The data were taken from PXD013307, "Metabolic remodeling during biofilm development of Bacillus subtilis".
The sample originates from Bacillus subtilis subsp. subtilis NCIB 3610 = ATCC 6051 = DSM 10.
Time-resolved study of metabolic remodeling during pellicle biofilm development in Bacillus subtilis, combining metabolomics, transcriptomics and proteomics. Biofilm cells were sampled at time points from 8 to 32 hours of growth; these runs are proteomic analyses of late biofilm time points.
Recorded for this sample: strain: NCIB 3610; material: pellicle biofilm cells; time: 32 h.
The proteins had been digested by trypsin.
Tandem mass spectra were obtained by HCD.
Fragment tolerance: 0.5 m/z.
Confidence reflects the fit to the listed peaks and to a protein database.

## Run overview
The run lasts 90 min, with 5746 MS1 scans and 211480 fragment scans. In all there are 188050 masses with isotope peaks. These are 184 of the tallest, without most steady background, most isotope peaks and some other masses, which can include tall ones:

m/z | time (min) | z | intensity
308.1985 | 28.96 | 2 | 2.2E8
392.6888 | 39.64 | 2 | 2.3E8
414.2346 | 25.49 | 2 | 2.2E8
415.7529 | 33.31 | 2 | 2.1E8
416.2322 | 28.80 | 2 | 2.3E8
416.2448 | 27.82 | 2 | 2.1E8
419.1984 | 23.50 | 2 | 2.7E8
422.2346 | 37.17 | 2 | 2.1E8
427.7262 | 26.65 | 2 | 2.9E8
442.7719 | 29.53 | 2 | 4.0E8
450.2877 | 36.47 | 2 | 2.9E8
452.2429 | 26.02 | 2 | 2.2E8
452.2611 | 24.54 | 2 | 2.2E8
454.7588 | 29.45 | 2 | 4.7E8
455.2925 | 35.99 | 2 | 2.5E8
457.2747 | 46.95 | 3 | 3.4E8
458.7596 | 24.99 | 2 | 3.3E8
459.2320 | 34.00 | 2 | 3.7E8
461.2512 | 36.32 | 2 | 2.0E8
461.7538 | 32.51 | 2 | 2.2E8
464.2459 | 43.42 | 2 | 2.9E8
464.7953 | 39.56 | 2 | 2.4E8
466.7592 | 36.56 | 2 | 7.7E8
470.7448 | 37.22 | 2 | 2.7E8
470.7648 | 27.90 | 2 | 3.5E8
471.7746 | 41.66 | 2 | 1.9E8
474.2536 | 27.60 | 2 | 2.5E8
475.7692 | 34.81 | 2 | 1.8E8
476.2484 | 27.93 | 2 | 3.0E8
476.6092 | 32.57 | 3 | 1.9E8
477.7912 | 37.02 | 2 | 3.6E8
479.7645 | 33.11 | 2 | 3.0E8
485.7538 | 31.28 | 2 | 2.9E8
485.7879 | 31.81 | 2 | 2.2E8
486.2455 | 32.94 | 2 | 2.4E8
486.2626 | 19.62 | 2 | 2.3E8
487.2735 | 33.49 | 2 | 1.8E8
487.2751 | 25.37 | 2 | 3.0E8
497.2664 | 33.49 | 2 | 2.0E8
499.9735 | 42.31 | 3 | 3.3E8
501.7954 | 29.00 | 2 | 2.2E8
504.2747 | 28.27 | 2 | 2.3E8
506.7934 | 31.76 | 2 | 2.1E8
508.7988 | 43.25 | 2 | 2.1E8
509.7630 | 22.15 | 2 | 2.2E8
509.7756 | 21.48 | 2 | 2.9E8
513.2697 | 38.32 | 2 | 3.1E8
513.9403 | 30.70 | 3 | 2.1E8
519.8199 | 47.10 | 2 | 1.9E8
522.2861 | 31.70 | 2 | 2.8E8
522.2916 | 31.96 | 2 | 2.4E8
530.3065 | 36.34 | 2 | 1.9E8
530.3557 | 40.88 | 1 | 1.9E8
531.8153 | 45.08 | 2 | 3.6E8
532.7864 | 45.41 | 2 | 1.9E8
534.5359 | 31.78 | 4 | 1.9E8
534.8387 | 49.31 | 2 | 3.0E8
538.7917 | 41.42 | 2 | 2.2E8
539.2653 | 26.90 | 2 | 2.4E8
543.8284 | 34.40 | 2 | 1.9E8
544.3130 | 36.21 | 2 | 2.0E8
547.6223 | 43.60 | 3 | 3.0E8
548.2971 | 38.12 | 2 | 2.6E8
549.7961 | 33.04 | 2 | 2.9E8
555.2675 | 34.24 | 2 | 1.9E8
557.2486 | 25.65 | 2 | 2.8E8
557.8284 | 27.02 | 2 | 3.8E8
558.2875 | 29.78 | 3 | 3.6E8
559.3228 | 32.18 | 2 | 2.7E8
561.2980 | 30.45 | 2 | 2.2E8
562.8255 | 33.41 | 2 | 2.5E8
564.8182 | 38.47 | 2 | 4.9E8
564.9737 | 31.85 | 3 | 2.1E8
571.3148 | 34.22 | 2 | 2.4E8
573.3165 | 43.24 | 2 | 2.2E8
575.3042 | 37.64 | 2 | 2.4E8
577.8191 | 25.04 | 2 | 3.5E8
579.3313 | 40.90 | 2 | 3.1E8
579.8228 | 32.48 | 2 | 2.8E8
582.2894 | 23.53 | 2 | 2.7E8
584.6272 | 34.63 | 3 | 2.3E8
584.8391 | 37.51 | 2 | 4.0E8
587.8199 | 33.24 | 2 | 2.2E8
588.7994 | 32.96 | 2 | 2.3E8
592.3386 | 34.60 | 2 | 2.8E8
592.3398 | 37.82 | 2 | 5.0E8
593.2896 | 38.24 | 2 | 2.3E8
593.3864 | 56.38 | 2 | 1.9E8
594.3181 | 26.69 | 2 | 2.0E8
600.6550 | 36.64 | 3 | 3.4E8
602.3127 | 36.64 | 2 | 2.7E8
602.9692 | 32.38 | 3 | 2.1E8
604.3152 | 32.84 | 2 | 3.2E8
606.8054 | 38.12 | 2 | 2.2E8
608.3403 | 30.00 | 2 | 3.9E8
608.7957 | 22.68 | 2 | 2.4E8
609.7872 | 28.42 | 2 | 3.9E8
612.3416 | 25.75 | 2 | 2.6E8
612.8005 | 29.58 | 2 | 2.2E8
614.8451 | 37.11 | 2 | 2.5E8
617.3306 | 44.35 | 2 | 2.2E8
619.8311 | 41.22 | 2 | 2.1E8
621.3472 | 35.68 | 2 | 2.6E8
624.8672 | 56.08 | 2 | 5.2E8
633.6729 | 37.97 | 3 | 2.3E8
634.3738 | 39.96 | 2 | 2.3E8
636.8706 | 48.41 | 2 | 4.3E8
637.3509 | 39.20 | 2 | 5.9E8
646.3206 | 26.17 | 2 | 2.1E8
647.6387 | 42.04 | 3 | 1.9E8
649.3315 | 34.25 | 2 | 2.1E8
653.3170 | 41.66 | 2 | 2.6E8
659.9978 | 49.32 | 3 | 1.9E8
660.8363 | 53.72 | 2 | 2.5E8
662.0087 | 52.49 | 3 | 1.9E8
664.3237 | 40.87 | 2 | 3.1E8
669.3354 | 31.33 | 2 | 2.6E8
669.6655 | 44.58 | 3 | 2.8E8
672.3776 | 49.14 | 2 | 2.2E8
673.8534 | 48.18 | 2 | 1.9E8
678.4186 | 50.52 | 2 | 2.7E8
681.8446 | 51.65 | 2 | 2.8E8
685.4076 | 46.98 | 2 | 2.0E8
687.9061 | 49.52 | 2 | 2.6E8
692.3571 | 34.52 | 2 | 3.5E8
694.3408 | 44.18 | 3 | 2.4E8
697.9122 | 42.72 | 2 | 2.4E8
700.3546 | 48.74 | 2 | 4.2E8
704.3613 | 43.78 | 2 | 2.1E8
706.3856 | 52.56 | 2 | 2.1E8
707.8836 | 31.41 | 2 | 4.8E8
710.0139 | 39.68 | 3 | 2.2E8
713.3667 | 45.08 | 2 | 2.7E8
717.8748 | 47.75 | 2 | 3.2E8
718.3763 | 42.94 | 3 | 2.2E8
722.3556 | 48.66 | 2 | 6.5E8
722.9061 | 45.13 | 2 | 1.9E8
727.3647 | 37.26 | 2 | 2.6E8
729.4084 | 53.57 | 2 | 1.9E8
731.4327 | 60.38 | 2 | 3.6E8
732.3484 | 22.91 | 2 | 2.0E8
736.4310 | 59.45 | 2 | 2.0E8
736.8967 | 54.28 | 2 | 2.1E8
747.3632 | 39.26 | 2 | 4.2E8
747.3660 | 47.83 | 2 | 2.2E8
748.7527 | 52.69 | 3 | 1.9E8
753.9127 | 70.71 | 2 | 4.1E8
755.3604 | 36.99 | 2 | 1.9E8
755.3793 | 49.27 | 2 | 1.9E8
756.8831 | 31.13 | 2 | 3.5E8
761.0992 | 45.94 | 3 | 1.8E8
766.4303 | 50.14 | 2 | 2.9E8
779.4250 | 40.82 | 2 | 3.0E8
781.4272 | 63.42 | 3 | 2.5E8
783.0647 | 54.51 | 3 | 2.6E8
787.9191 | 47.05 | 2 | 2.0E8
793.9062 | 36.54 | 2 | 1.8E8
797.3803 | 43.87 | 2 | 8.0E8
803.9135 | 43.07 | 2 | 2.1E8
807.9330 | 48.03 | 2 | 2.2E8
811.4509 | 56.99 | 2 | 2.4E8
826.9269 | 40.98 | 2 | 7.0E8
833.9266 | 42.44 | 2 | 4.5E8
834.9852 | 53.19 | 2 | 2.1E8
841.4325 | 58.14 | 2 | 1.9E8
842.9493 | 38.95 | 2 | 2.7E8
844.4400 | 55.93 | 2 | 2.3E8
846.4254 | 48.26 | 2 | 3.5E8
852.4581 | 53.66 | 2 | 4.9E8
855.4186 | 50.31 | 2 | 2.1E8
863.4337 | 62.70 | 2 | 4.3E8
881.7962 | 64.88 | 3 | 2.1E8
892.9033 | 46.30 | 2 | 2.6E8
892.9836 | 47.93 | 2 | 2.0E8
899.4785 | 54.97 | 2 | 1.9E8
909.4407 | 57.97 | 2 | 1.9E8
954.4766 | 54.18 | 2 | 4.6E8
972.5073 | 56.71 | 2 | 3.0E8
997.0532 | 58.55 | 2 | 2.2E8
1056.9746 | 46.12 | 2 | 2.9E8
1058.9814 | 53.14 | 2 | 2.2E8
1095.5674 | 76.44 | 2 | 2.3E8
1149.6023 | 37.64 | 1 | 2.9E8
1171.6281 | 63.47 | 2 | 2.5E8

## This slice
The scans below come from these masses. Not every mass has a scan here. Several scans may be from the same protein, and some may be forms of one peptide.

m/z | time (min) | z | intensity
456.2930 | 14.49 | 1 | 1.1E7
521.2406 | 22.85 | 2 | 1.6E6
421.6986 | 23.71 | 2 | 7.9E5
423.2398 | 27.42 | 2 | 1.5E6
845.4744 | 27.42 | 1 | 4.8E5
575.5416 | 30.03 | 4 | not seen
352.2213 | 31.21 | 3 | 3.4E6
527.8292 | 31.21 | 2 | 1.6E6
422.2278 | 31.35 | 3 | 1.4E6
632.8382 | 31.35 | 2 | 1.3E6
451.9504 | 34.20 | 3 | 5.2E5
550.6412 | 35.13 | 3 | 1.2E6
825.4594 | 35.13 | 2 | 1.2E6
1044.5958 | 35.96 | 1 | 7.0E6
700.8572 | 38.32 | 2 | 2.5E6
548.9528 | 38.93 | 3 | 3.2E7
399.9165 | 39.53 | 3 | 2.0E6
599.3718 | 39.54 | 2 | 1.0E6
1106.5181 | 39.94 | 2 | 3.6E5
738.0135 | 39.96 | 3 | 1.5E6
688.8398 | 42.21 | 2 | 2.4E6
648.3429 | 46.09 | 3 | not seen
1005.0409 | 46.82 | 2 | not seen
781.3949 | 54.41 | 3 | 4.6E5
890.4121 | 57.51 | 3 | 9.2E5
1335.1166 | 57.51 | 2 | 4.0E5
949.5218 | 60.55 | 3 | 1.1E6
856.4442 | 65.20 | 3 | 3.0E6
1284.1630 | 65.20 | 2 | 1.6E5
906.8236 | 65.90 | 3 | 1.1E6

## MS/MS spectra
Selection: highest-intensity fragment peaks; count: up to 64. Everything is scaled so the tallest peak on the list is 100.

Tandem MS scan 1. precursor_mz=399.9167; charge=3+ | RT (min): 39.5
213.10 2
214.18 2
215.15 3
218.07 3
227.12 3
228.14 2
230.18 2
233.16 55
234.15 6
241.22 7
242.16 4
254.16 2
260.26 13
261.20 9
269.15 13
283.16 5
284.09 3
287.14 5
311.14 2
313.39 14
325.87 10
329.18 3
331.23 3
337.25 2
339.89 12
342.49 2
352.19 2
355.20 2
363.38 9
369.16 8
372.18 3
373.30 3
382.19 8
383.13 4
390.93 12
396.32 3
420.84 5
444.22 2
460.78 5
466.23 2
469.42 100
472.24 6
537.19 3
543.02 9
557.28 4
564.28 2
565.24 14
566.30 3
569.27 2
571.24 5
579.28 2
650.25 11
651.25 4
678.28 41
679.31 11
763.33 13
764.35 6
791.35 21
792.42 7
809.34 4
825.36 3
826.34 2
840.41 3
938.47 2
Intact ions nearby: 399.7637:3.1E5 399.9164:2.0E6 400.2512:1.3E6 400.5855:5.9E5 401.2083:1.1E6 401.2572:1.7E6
Ranked matches:
* LFPDRPVLLK | almost certain
Peak identities:
233.16,a2
260.26,y2
313.39,y8(3+)
363.38,y6(2+)
420.84,y7(2+)
469.42,y8(2+)
472.24,y4
543.02,y9(2+)
825.36,b7
938.47,b8

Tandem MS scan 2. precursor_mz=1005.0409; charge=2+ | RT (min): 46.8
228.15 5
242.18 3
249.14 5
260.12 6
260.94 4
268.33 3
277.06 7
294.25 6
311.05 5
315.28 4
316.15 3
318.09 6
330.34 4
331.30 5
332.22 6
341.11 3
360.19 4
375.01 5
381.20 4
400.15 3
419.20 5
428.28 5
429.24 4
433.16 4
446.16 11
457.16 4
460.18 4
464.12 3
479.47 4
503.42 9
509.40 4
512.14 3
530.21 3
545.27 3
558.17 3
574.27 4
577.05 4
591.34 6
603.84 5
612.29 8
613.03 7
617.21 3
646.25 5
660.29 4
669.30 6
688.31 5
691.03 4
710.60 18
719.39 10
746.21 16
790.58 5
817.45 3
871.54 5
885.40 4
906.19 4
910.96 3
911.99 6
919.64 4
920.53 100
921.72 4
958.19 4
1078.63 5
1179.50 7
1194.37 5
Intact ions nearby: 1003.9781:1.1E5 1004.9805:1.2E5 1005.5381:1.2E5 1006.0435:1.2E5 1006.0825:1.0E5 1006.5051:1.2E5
Ranked matches:
* AVPPVSQHYVDEALTAAIK | highly likely
Peak identities:
260.12,y2
268.33,b3
331.30,y3
446.16,b5-H2O
503.42,y5
1078.63,b10

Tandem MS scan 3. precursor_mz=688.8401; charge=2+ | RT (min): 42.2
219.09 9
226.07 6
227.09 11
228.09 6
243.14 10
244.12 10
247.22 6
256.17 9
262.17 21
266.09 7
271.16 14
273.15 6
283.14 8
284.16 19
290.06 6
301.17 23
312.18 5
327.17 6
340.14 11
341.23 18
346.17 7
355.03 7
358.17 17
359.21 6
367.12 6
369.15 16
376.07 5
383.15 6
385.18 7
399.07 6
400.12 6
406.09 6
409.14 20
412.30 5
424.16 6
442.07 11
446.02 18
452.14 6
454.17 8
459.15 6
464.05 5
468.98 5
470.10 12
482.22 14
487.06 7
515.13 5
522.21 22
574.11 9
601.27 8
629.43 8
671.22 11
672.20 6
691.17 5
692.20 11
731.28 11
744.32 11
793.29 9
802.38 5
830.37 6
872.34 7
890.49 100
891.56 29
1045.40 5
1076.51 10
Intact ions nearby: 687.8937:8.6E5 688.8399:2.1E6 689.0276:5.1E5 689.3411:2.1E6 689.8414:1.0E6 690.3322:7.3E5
Ranked matches:
* DANGEPTGLLFDK | almost certain
Peak identities:
244.12,y2-H2O
262.17,y2
273.15,a3
283.14,b3-H2O
284.16,b3-NH3
301.17,b3
340.14,b4-H2O
341.23,b4-NH3
358.17,b4
359.21,b4+i
409.14,y3
446.02,y8(2+)
459.15,a5
470.10,b5-NH3
487.06,b5
522.21,y4
692.20,y6
793.29,y7
872.34,y8-H2O
890.49,y8
891.56,y8+i
1076.51,y10

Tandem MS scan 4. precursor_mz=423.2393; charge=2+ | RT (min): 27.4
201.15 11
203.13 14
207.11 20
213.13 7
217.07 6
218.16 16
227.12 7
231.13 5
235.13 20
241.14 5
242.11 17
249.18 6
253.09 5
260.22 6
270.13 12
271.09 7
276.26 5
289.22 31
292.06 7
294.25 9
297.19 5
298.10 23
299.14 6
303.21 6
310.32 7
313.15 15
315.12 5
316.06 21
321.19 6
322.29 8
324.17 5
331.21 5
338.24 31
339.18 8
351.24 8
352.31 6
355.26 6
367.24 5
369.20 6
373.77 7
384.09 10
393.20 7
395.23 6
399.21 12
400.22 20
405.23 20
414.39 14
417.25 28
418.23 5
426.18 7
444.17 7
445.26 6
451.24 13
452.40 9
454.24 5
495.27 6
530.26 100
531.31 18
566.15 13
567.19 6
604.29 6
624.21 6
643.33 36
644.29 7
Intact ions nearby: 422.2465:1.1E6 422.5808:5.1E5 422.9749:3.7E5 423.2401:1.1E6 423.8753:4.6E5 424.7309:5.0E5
Ranked matches:
* DSILQAAK | almost certain
Peak identities:
201.15,y2-NH3
203.13,b2
218.16,y2
289.22,y3
298.10,b3-H2O
316.06,b3
322.29,y6(2+)
400.22,y4-NH3
414.39,precursor-H2O(2+)
417.25,y4
418.23,y4+i
530.26,y5
531.31,y5+i
643.33,y6
644.29,y6+i

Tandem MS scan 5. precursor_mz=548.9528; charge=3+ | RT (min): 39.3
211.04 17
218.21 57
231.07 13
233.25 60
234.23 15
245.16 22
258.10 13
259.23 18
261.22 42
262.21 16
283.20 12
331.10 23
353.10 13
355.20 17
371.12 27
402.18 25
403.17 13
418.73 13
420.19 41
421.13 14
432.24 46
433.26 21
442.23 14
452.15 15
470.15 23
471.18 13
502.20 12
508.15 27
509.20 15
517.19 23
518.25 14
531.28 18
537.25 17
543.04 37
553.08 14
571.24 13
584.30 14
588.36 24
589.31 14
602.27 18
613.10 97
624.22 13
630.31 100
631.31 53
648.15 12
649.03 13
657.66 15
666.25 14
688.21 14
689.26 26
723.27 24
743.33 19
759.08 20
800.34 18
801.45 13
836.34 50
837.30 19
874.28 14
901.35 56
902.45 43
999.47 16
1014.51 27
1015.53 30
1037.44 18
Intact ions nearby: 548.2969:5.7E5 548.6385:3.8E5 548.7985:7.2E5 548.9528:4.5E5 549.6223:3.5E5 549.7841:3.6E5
Ranked matches: unassigned

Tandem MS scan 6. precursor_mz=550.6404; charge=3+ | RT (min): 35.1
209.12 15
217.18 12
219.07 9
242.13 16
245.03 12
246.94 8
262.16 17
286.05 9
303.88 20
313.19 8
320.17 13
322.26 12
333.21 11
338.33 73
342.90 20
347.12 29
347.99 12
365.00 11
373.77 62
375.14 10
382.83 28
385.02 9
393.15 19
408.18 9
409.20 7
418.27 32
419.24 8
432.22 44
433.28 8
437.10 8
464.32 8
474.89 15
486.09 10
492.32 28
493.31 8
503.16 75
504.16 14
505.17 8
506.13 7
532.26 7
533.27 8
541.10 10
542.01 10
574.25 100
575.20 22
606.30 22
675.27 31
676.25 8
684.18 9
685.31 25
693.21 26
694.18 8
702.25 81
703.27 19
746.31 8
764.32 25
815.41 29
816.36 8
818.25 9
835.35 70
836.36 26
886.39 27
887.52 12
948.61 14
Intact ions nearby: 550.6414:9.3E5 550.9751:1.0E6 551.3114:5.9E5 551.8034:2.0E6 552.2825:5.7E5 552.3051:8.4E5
Ranked matches:
* HAIAVNSAALQAAGISR | almost certain
Peak identities:
209.12,b2
245.03,y2-NH3
262.16,y2
303.88,b6(2+)
322.26,b3
347.12,b7(2+)
373.77,b8-H2O(2+)
375.14,y3
382.83,b8(2+)
393.15,b4
408.18,y8(2+)
418.27,b9(2+)
432.22,y4
433.28,y4+i
464.32,a5
474.89,b10(2+)
492.32,b5
493.31,b5+i
503.16,y5
504.16,y5+i
574.25,y6
575.20,y6+i
606.30,b6
675.27,b7-H2O
685.31,y7-NH3
693.21,b7
694.18,b7+i
702.25,y7
703.27,y7+i
746.31,b8-H2O
764.32,b8
815.41,y8
816.36,y8+i
835.35,b9
836.36,b9+i
886.39,y9
887.52,y9+i

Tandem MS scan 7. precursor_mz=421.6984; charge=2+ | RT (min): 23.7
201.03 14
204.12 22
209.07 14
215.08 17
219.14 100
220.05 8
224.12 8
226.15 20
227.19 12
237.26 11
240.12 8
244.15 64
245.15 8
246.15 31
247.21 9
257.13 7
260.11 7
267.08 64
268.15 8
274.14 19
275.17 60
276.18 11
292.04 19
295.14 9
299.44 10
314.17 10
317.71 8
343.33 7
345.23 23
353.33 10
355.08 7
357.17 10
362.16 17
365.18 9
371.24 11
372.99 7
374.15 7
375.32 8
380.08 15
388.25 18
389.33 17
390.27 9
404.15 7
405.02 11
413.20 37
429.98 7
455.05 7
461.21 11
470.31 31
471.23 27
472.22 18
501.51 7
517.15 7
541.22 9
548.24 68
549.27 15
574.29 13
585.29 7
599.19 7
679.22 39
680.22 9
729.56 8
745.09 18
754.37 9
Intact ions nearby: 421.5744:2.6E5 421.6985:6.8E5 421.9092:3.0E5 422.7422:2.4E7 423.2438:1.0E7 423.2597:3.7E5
Ranked matches:
* YMC[Carbamidomethyl]IAGK | almost certain
Peak identities:
204.12,y2
257.13,y3-H2O
267.08,a2
275.17,y3
295.14,b2
371.24,y4-NH3
388.25,y4
455.05,b3
548.24,y5
549.27,y5+i
679.22,y6
680.22,y6+i

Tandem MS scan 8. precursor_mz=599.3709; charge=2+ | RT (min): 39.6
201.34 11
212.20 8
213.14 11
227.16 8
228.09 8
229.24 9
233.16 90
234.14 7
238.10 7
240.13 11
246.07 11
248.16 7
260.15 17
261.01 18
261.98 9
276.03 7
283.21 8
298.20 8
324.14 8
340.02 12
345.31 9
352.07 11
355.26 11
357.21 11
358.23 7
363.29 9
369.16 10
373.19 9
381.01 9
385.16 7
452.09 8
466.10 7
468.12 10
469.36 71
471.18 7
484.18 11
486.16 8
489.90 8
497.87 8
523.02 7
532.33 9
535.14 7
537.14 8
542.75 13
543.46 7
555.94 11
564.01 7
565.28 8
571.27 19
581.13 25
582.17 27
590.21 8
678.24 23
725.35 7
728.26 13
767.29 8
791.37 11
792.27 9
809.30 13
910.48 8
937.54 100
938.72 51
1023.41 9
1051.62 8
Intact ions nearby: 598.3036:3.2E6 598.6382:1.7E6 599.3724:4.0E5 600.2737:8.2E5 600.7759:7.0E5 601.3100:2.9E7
Same neutral mass as scan 1, at another charge and at about the same time. Shared peaks include scan 1's y2, y6(2+), y8(2+) and y9(2+).
Ranked matches:
* LFPDRPVLLK | almost certain
Peak identities:
233.16,a2
260.15,y2
261.01,b2
340.02,b3-H2O
355.26,y3-H2O
363.29,y6(2+)
373.19,y3
469.36,y8(2+)
542.75,y9(2+)
725.35,y6
937.54,y8
938.72,y8+i
1051.62,b9

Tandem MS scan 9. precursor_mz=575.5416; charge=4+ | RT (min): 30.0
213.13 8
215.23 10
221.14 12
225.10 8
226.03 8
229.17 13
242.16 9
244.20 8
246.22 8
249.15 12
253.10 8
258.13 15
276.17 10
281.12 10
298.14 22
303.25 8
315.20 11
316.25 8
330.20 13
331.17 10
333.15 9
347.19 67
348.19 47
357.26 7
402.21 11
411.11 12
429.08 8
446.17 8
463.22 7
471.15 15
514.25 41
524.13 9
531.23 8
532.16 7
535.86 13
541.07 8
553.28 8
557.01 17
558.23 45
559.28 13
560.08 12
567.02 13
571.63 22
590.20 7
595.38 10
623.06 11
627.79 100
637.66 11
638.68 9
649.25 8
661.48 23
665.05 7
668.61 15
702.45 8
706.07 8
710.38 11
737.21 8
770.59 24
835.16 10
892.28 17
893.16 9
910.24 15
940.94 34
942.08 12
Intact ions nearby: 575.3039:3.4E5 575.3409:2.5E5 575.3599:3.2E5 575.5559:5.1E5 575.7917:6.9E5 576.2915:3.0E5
Ranked matches:
* C[Carbamidomethyl]HLLVHHEAVDRWEQLEK | almost certain
Peak identities:
258.13,y2-H2O
276.17,y2
298.14,b2
411.11,b3
514.25,y12(3+) or b8(2+)
524.13,b4
637.66,y10(2+) or b15(3+)
770.59,y12(2+)
892.28,b14(2+)

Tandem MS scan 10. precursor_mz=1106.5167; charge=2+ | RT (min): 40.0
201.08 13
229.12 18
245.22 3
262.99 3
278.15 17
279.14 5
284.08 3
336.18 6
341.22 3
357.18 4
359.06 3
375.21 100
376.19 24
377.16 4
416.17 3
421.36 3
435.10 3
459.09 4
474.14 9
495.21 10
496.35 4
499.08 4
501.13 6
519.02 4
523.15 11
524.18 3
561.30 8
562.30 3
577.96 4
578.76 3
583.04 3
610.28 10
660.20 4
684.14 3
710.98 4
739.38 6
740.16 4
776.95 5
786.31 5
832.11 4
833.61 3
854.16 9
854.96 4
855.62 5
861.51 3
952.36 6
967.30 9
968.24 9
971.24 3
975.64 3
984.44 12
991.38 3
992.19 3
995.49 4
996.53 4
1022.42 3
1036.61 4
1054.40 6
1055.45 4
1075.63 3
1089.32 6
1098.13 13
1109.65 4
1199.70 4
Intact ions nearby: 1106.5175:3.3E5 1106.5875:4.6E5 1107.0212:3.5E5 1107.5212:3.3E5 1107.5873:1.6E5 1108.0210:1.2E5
Ranked matches:
* GLTGGHSEDLSYYGDVSVPMK | almost certain
Peak identities:
278.15,y2
357.18,y3-H2O
375.21,y3
376.19,y3+i
474.14,y4
495.21,a6
523.15,b6
524.18,b6+i
561.30,y5
562.30,y5+i
610.28,b7
660.20,y6
739.38,b8
854.16,b9
854.96,b9+i
967.30,b10
995.49,y9
1054.40,b11
1055.45,b11+i

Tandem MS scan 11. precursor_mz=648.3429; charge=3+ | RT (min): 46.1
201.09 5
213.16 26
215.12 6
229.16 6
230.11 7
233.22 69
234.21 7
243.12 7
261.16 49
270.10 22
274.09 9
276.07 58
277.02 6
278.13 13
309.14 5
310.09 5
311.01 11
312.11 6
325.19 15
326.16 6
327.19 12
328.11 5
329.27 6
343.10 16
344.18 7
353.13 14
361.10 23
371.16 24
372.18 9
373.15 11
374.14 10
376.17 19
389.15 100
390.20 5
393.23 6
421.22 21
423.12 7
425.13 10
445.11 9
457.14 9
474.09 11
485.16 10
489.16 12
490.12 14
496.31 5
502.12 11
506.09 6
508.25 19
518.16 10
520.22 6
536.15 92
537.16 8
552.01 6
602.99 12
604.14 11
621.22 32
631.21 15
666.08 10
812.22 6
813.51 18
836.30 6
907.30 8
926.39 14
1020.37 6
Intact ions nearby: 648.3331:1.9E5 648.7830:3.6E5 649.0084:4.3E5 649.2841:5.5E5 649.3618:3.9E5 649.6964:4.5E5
Ranked matches: no confident match

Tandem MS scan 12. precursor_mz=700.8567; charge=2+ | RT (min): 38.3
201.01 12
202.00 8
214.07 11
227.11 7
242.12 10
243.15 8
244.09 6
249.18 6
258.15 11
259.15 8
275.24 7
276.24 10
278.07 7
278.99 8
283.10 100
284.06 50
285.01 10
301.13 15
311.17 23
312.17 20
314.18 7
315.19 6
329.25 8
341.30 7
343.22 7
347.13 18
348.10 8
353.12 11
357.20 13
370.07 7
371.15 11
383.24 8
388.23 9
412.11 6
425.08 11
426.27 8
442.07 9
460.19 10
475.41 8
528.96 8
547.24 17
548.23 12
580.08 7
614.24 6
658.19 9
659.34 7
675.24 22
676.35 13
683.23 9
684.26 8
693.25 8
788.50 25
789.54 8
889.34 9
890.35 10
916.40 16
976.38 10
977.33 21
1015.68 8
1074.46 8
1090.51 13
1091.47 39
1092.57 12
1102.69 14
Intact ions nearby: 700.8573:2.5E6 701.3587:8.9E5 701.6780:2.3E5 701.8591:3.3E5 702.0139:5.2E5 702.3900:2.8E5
Ranked matches:
* FYNSTLQSLAEK | almost certain
Peak identities:
276.24,y2
283.10,a2
311.17,b2
347.13,y3
425.08,b3
460.19,y4
547.24,y5
675.24,y6
788.50,y7
789.54,y7+i
889.34,y8
976.38,y9
1090.51,y10

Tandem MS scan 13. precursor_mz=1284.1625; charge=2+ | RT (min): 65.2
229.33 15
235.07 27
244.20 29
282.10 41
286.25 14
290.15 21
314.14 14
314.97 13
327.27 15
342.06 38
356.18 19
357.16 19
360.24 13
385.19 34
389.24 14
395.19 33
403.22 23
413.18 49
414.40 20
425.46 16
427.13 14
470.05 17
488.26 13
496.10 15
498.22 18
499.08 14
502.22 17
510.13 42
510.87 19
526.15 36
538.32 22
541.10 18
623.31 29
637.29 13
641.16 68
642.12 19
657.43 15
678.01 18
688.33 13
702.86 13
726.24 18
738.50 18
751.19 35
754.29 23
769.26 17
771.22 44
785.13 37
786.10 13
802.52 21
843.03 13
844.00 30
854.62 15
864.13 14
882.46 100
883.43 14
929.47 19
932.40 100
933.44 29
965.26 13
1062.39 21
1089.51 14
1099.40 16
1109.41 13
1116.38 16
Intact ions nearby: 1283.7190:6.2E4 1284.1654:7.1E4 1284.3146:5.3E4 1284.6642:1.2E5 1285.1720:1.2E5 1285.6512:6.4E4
Ranked matches:
* MPIALDLQPHFVASDFPWVIDR | almost certain
Peak identities:
290.15,y2
314.14,a3
342.06,b3
385.19,a4 or y3-H2O
395.19,b4-H2O
403.22,y3
413.18,b4
498.22,a5
502.22,y4
526.15,b5
623.31,b6-H2O
641.16,b6
642.12,b6+i
688.33,y5
726.24,a7 or y12(2+)
754.29,b7
785.13,y6
786.10,y6+i
882.46,b8
883.43,b8+i
932.40,y7
933.44,y7+i
1099.40,b10-NH3
1116.38,b10 or y9-H2O

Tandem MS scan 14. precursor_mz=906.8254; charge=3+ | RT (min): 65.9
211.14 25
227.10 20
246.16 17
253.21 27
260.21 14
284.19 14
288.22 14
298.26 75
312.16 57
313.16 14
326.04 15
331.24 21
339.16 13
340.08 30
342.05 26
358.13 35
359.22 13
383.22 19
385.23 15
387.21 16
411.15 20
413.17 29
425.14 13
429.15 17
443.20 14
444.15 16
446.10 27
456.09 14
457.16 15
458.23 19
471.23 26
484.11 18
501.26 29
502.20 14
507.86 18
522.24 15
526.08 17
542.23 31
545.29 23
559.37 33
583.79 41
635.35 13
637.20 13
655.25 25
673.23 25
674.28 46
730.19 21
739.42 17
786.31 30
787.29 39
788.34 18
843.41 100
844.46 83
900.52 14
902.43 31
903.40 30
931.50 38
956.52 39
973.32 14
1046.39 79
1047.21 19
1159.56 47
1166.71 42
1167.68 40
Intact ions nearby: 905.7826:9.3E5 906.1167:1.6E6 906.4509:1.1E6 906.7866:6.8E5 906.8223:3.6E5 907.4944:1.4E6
Ranked matches:
* GILC[Carbamidomethyl]AGGSDAPIEPVDPLLGIQSAVLR | almost certain
Peak identities:
284.19,b3
288.22,y2
387.21,y3
444.15,b4
458.23,y4
545.29,y5
583.79,y11(2+)
673.23,y6
739.42,y14(2+)
786.31,y7
843.41,y8
902.43,b10
956.52,y9
1166.71,y11

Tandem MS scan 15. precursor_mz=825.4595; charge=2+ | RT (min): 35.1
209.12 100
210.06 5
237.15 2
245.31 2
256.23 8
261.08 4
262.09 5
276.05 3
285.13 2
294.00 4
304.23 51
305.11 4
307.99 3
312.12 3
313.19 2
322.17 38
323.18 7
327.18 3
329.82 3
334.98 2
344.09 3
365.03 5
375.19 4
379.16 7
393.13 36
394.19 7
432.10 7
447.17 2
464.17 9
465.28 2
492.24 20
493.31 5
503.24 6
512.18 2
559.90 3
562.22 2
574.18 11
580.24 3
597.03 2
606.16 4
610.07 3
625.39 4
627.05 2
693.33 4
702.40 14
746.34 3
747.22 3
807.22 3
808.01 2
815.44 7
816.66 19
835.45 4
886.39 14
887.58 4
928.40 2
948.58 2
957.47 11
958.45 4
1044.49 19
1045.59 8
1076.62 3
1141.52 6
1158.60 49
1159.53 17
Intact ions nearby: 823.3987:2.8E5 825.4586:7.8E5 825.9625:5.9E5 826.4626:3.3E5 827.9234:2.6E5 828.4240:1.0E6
Same neutral mass as scan 6, in a different charge state and at about the same time. The peaks in common include that scan's b9, y2, y4, y5, y6, y7, y8 and y9.
Ranked matches:
* HAIAVNSAALQAAGISR | almost certain
Peak identities:
209.12,b2
262.09,y2
304.23,b3-H2O
322.17,b3
393.13,b4
394.19,b4+i
432.10,y4
464.17,a5
492.24,b5
493.31,b5+i
503.24,y5
574.18,y6
693.33,b7
702.40,y7
746.34,b8-H2O
815.44,y8
816.66,precursor-H2O(2+)
835.45,b9
886.39,y9
887.58,y9+i
948.58,b10
957.47,y10
958.45,y10+i
1044.49,y11
1045.59,y11+i
1076.62,b11
1141.52,y12-NH3
1158.60,y12
1159.53,y12+i

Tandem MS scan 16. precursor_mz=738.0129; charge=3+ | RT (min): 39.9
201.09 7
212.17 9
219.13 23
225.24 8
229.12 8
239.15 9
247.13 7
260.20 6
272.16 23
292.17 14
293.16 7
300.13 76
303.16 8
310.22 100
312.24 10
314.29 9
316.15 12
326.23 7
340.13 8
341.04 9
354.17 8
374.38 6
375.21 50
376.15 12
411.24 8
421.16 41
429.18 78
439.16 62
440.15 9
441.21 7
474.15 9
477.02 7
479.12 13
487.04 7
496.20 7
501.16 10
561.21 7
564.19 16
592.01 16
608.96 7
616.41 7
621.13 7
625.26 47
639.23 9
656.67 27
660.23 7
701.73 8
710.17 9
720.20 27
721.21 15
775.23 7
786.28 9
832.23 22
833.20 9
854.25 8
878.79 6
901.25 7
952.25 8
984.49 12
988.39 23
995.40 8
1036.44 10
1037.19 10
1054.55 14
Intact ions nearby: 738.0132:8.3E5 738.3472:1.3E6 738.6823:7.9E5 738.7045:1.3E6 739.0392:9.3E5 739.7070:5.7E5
The same neutral mass as scan 10, in a different charge state and at about the same time. Shared peaks include scan 10's b9, b11, y3, y4, y5, y6 and y9.
Ranked matches:
* GLTGGHSEDLSYYGDVSVPMK | almost certain
Peak identities:
260.20,y2-H2O
272.16,b3
375.21,y3
376.15,y3+i
474.15,y4
561.21,y5
660.23,y6
775.23,y7
832.23,y8
833.20,y8+i
854.25,b9
995.40,y9
1036.44,b11-H2O
1054.55,b11

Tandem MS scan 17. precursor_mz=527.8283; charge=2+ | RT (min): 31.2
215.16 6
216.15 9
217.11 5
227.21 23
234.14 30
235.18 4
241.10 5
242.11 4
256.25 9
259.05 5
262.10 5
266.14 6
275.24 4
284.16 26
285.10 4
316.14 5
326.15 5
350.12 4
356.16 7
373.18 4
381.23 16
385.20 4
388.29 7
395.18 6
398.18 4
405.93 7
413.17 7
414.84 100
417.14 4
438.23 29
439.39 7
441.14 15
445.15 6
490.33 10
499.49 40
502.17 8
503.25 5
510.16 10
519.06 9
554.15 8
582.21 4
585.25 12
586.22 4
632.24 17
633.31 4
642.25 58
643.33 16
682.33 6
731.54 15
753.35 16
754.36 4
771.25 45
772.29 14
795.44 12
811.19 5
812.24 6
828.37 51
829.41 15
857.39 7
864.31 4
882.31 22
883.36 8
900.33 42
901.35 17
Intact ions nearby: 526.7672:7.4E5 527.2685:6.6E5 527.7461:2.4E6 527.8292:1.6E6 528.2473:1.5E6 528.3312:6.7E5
Ranked matches:
* LLPVEDLKK | almost certain
Peak identities:
227.21,b2
275.24,y2
388.29,y3
414.84,y7(2+)
519.06,precursor-H2O(2+)
632.24,y5
633.31,y5+i
731.54,y6
828.37,y7
829.41,y7+i

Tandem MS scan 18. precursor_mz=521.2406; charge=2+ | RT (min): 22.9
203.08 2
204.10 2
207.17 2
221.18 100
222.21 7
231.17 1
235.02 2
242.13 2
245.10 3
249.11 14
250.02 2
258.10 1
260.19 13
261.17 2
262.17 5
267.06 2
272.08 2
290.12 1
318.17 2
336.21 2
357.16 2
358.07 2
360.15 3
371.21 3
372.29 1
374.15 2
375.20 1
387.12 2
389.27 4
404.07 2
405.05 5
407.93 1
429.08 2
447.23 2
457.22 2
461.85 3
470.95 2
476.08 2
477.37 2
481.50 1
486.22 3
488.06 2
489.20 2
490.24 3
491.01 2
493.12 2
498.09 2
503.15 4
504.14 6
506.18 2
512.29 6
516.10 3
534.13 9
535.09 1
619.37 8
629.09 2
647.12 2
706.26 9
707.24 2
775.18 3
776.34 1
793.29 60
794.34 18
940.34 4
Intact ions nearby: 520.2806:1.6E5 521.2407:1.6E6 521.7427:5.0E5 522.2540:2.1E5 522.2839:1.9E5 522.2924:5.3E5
Ranked matches:
* TFSSDDEIK | almost certain
Peak identities:
221.18,a2
249.11,b2
260.19,y2
318.17,b3-H2O
371.21,y3-H2O
389.27,y3
405.05,b4-H2O
486.22,y4-H2O
504.14,y4
512.29,precursor-H2O(2+)
619.37,y5
706.26,y6
707.24,y6+i
793.29,y7
794.34,y7+i
940.34,y8

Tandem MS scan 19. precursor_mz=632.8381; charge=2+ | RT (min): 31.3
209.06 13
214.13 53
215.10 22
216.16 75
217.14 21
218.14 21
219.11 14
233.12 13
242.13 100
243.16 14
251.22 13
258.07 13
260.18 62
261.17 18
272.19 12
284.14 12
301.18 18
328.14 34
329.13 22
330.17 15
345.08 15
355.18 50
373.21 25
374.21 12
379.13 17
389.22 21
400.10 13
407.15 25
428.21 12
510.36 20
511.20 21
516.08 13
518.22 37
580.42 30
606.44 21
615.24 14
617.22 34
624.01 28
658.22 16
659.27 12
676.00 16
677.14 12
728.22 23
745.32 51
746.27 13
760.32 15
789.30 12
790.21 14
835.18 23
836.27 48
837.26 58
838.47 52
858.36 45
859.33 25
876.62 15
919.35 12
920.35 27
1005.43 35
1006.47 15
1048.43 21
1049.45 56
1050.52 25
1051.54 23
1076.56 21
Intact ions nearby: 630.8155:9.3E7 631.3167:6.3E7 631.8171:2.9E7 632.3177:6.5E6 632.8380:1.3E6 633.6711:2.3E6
Ranked matches:
* STAFIQVYHAK | almost certain
Peak identities:
218.14,y2
242.13,b3-H2O
260.18,b3
355.18,y3
373.21,y6(2+)
379.13,a4
389.22,b4-H2O
407.15,b4
518.22,y4
617.22,y5
624.01,precursor-H2O(2+)
745.32,y6
746.27,y6+i
858.36,y7
859.33,y7+i
1005.43,y8
1006.47,y8+i
1076.56,y9

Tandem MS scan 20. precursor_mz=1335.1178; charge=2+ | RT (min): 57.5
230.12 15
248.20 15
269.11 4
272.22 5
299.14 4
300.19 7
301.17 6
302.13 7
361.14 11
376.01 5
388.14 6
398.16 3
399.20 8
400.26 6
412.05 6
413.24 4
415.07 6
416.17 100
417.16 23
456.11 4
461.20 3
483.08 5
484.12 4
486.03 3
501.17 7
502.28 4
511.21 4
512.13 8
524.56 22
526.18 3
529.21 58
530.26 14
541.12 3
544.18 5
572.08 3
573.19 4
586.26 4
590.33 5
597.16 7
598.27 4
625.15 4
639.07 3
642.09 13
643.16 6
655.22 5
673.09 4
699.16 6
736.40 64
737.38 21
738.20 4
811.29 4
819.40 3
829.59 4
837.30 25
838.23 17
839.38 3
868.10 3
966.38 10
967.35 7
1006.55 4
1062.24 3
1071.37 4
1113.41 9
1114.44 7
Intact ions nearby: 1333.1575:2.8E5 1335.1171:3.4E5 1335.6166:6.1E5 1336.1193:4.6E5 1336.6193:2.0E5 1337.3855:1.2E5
Ranked matches:
* NDWLIGEGWNENQFETPDYLTK | almost certain
Peak identities:
230.12,b2
248.20,y2
361.14,y3
388.14,a3
398.16,b3-H2O
399.20,b3-NH3
416.17,b3
417.16,b3+i
501.17,a4
511.21,b4-H2O
512.13,b4-NH3
524.56,y4
529.21,b4
530.26,b4+i
625.15,b5-NH3
642.09,b5
643.16,b5+i
736.40,y6
737.38,y6+i
811.29,b7-NH3
819.40,y7-H2O
837.30,y7
966.38,y8
967.35,y8+i
1071.37,b9
1113.41,y9
1114.44,y9+i

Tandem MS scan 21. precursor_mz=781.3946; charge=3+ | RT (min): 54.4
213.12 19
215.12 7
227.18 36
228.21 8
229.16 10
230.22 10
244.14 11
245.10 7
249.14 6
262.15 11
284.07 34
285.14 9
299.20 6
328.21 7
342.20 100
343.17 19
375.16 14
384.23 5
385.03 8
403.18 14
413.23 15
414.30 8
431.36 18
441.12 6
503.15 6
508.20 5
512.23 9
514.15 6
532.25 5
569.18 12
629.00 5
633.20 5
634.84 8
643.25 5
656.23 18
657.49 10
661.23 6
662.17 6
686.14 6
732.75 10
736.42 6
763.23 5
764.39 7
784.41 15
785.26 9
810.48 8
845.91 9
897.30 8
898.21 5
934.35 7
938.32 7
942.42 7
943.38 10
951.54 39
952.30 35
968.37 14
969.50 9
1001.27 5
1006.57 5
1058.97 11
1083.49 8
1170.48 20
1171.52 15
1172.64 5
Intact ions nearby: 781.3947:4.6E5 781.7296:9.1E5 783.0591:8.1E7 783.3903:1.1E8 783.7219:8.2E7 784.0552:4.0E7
Ranked matches:
* LIDVPDAFTEASDALQSGHLSR | almost certain
Peak identities:
227.18,b2
244.14,y2-H2O
262.15,y2
342.20,b3
375.16,y3
413.23,a4
441.12,b4
512.23,y4
569.18,y5
634.84,y18(3+)
656.23,y6
736.42,y14(2+)
784.41,y7
785.26,y7+i
845.91,y16(2+)
897.30,y8
898.21,y8+i
942.42,y18-H2O(2+)
951.54,y18(2+)
968.37,y9
969.50,y9+i
1058.97,y20(2+)
1083.49,y10
1170.48,y11
1171.52,y11+i

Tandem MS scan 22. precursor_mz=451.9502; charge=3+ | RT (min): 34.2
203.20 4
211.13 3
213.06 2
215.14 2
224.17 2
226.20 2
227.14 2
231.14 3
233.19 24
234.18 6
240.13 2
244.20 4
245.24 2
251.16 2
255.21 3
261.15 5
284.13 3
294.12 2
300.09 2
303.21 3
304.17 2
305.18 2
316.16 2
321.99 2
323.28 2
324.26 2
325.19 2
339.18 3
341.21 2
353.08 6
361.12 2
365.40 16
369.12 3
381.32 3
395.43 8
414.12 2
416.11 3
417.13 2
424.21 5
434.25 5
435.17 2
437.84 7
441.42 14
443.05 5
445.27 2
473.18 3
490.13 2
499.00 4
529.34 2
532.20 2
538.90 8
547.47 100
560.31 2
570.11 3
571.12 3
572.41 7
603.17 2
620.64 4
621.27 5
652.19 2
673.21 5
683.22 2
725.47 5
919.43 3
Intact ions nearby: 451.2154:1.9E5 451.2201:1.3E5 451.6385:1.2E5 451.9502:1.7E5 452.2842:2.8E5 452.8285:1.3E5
Against scan 1, the neutral mass is about 156.10 Da heavier. Shifted by that mass, divided by the ion's charge: that scan's y6(2+) to 441.42 (y7(2+) here), y7(2+) to 499.00 (y8(2+) here), y8(2+) to 547.47 (y9(2+) here), y8(3+) to 365.40 (y9(3+) here).
Ranked matches:
* LFPDRPVLLKR | almost certain
Peak identities:
233.19,a2
261.15,b2
303.21,y2
365.40,y9(3+)
441.42,y7(2+)
473.18,b4
499.00,y8(2+)
529.34,y4
547.47,y9(2+)
725.47,y6

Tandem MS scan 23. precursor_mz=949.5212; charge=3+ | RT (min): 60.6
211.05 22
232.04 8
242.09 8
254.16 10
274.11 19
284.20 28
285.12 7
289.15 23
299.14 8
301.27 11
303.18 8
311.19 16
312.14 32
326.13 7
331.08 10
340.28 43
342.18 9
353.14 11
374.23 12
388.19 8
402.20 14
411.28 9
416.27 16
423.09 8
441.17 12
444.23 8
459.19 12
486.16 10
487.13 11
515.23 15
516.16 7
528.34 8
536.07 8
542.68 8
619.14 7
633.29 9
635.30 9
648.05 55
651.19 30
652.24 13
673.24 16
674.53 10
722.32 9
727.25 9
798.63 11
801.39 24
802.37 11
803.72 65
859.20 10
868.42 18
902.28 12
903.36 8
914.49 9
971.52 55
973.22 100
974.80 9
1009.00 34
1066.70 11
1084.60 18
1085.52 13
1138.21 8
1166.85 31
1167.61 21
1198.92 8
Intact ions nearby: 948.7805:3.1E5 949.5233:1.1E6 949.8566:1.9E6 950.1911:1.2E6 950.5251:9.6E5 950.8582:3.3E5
Compared with scan 14, this peptide measures about 128.09 Da heavier. The peaks in common include that scan's b3, b4 and b10. Moved by the same mass: scan 14's y2 to 416.27 (y3 here), y5 to 673.24 (y6 here), y6 to 801.39 (y7 here), y7 to 914.49 (y8 here), y8 to 971.52 (y9 here).
Ranked matches:
* GILC[Carbamidomethyl]AGGSDAPIEPVDPLLGIQSAVLRK | almost certain
Peak identities:
284.20,b3
303.18,y2
416.27,y3
444.23,b4
515.23,b5 or y4
536.07,y15(3+)
542.68,y10(2+)
648.05,y12(2+)
673.24,y6
801.39,y7
802.37,y7+i
803.72,y15(2+)
868.42,y16(2+)
902.28,b10
903.36,b10+i
914.49,y8
971.52,y9
973.22,y18(2+)
1009.00,y19(2+)
1084.60,y10
1085.52,y10+i
1138.21,y22(2+)
1166.85,y23(2+) or b24(2+)

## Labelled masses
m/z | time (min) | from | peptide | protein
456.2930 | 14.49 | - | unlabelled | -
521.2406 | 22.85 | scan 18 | TFSSDDEIK | pucR
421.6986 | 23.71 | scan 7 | YMC[Carbamidomethyl]IAGK | pucR
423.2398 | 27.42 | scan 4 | DSILQAAK | ytcJ
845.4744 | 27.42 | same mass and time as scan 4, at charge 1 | DSILQAAK | ytcJ
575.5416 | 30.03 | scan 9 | C[Carbamidomethyl]HLLVHHEAVDRWEQLEK | ytcJ
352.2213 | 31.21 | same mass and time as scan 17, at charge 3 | LLPVEDLKK | pucR
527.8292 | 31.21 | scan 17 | LLPVEDLKK | pucR
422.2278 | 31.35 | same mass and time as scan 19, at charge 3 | STAFIQVYHAK | pucR
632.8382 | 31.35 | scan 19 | STAFIQVYHAK | pucR
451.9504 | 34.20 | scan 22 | LFPDRPVLLKR | ytcJ
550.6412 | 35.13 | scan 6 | HAIAVNSAALQAAGISR | ytcJ
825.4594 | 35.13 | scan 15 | HAIAVNSAALQAAGISR | ytcJ
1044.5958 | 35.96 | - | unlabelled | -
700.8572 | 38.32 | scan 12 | FYNSTLQSLAEK | pucR
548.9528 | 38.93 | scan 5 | unlabelled | -
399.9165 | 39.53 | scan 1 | LFPDRPVLLK | ytcJ
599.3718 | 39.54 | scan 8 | LFPDRPVLLK | ytcJ
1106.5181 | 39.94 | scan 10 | GLTGGHSEDLSYYGDVSVPMK | ytcJ
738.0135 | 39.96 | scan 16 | GLTGGHSEDLSYYGDVSVPMK | ytcJ
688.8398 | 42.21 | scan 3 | DANGEPTGLLFDK | ytcJ
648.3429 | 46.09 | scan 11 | unlabelled | -
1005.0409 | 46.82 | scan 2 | AVPPVSQHYVDEALTAAIK | ytcJ
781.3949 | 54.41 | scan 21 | LIDVPDAFTEASDALQSGHLSR | pucR
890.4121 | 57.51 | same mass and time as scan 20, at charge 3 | NDWLIGEGWNENQFETPDYLTK | ytcJ
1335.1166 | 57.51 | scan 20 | NDWLIGEGWNENQFETPDYLTK | ytcJ
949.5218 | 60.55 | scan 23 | GILC[Carbamidomethyl]AGGSDAPIEPVDPLLGIQSAVLRK | ytcJ
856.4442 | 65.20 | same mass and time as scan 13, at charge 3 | MPIALDLQPHFVASDFPWVIDR | ytcJ
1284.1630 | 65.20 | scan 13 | MPIALDLQPHFVASDFPWVIDR | ytcJ
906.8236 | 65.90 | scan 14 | GILC[Carbamidomethyl]AGGSDAPIEPVDPLLGIQSAVLR | ytcJ

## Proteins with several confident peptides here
- Scans 1, 2, 3, 4, 6, 8, 9, 10, 13, 14, 15, 16, 20, 22 and 23: 12 peptides of Putative amidohydrolase YtcJ (ytcJ, O34355). These scans cover residues 88-95, 104-125, 131-141, 145-161, 174-186, 194-212, 218-238, 253-270, 378-399 and 418-445 of its 529 residues.
- Scans 7, 12, 17, 18, 19 and 21: 6 peptides of Purine catabolism regulatory protein (pucR, O32138). These scans cover residues 282-290, 304-310, 401-433 and 441-461 of its 531 residues.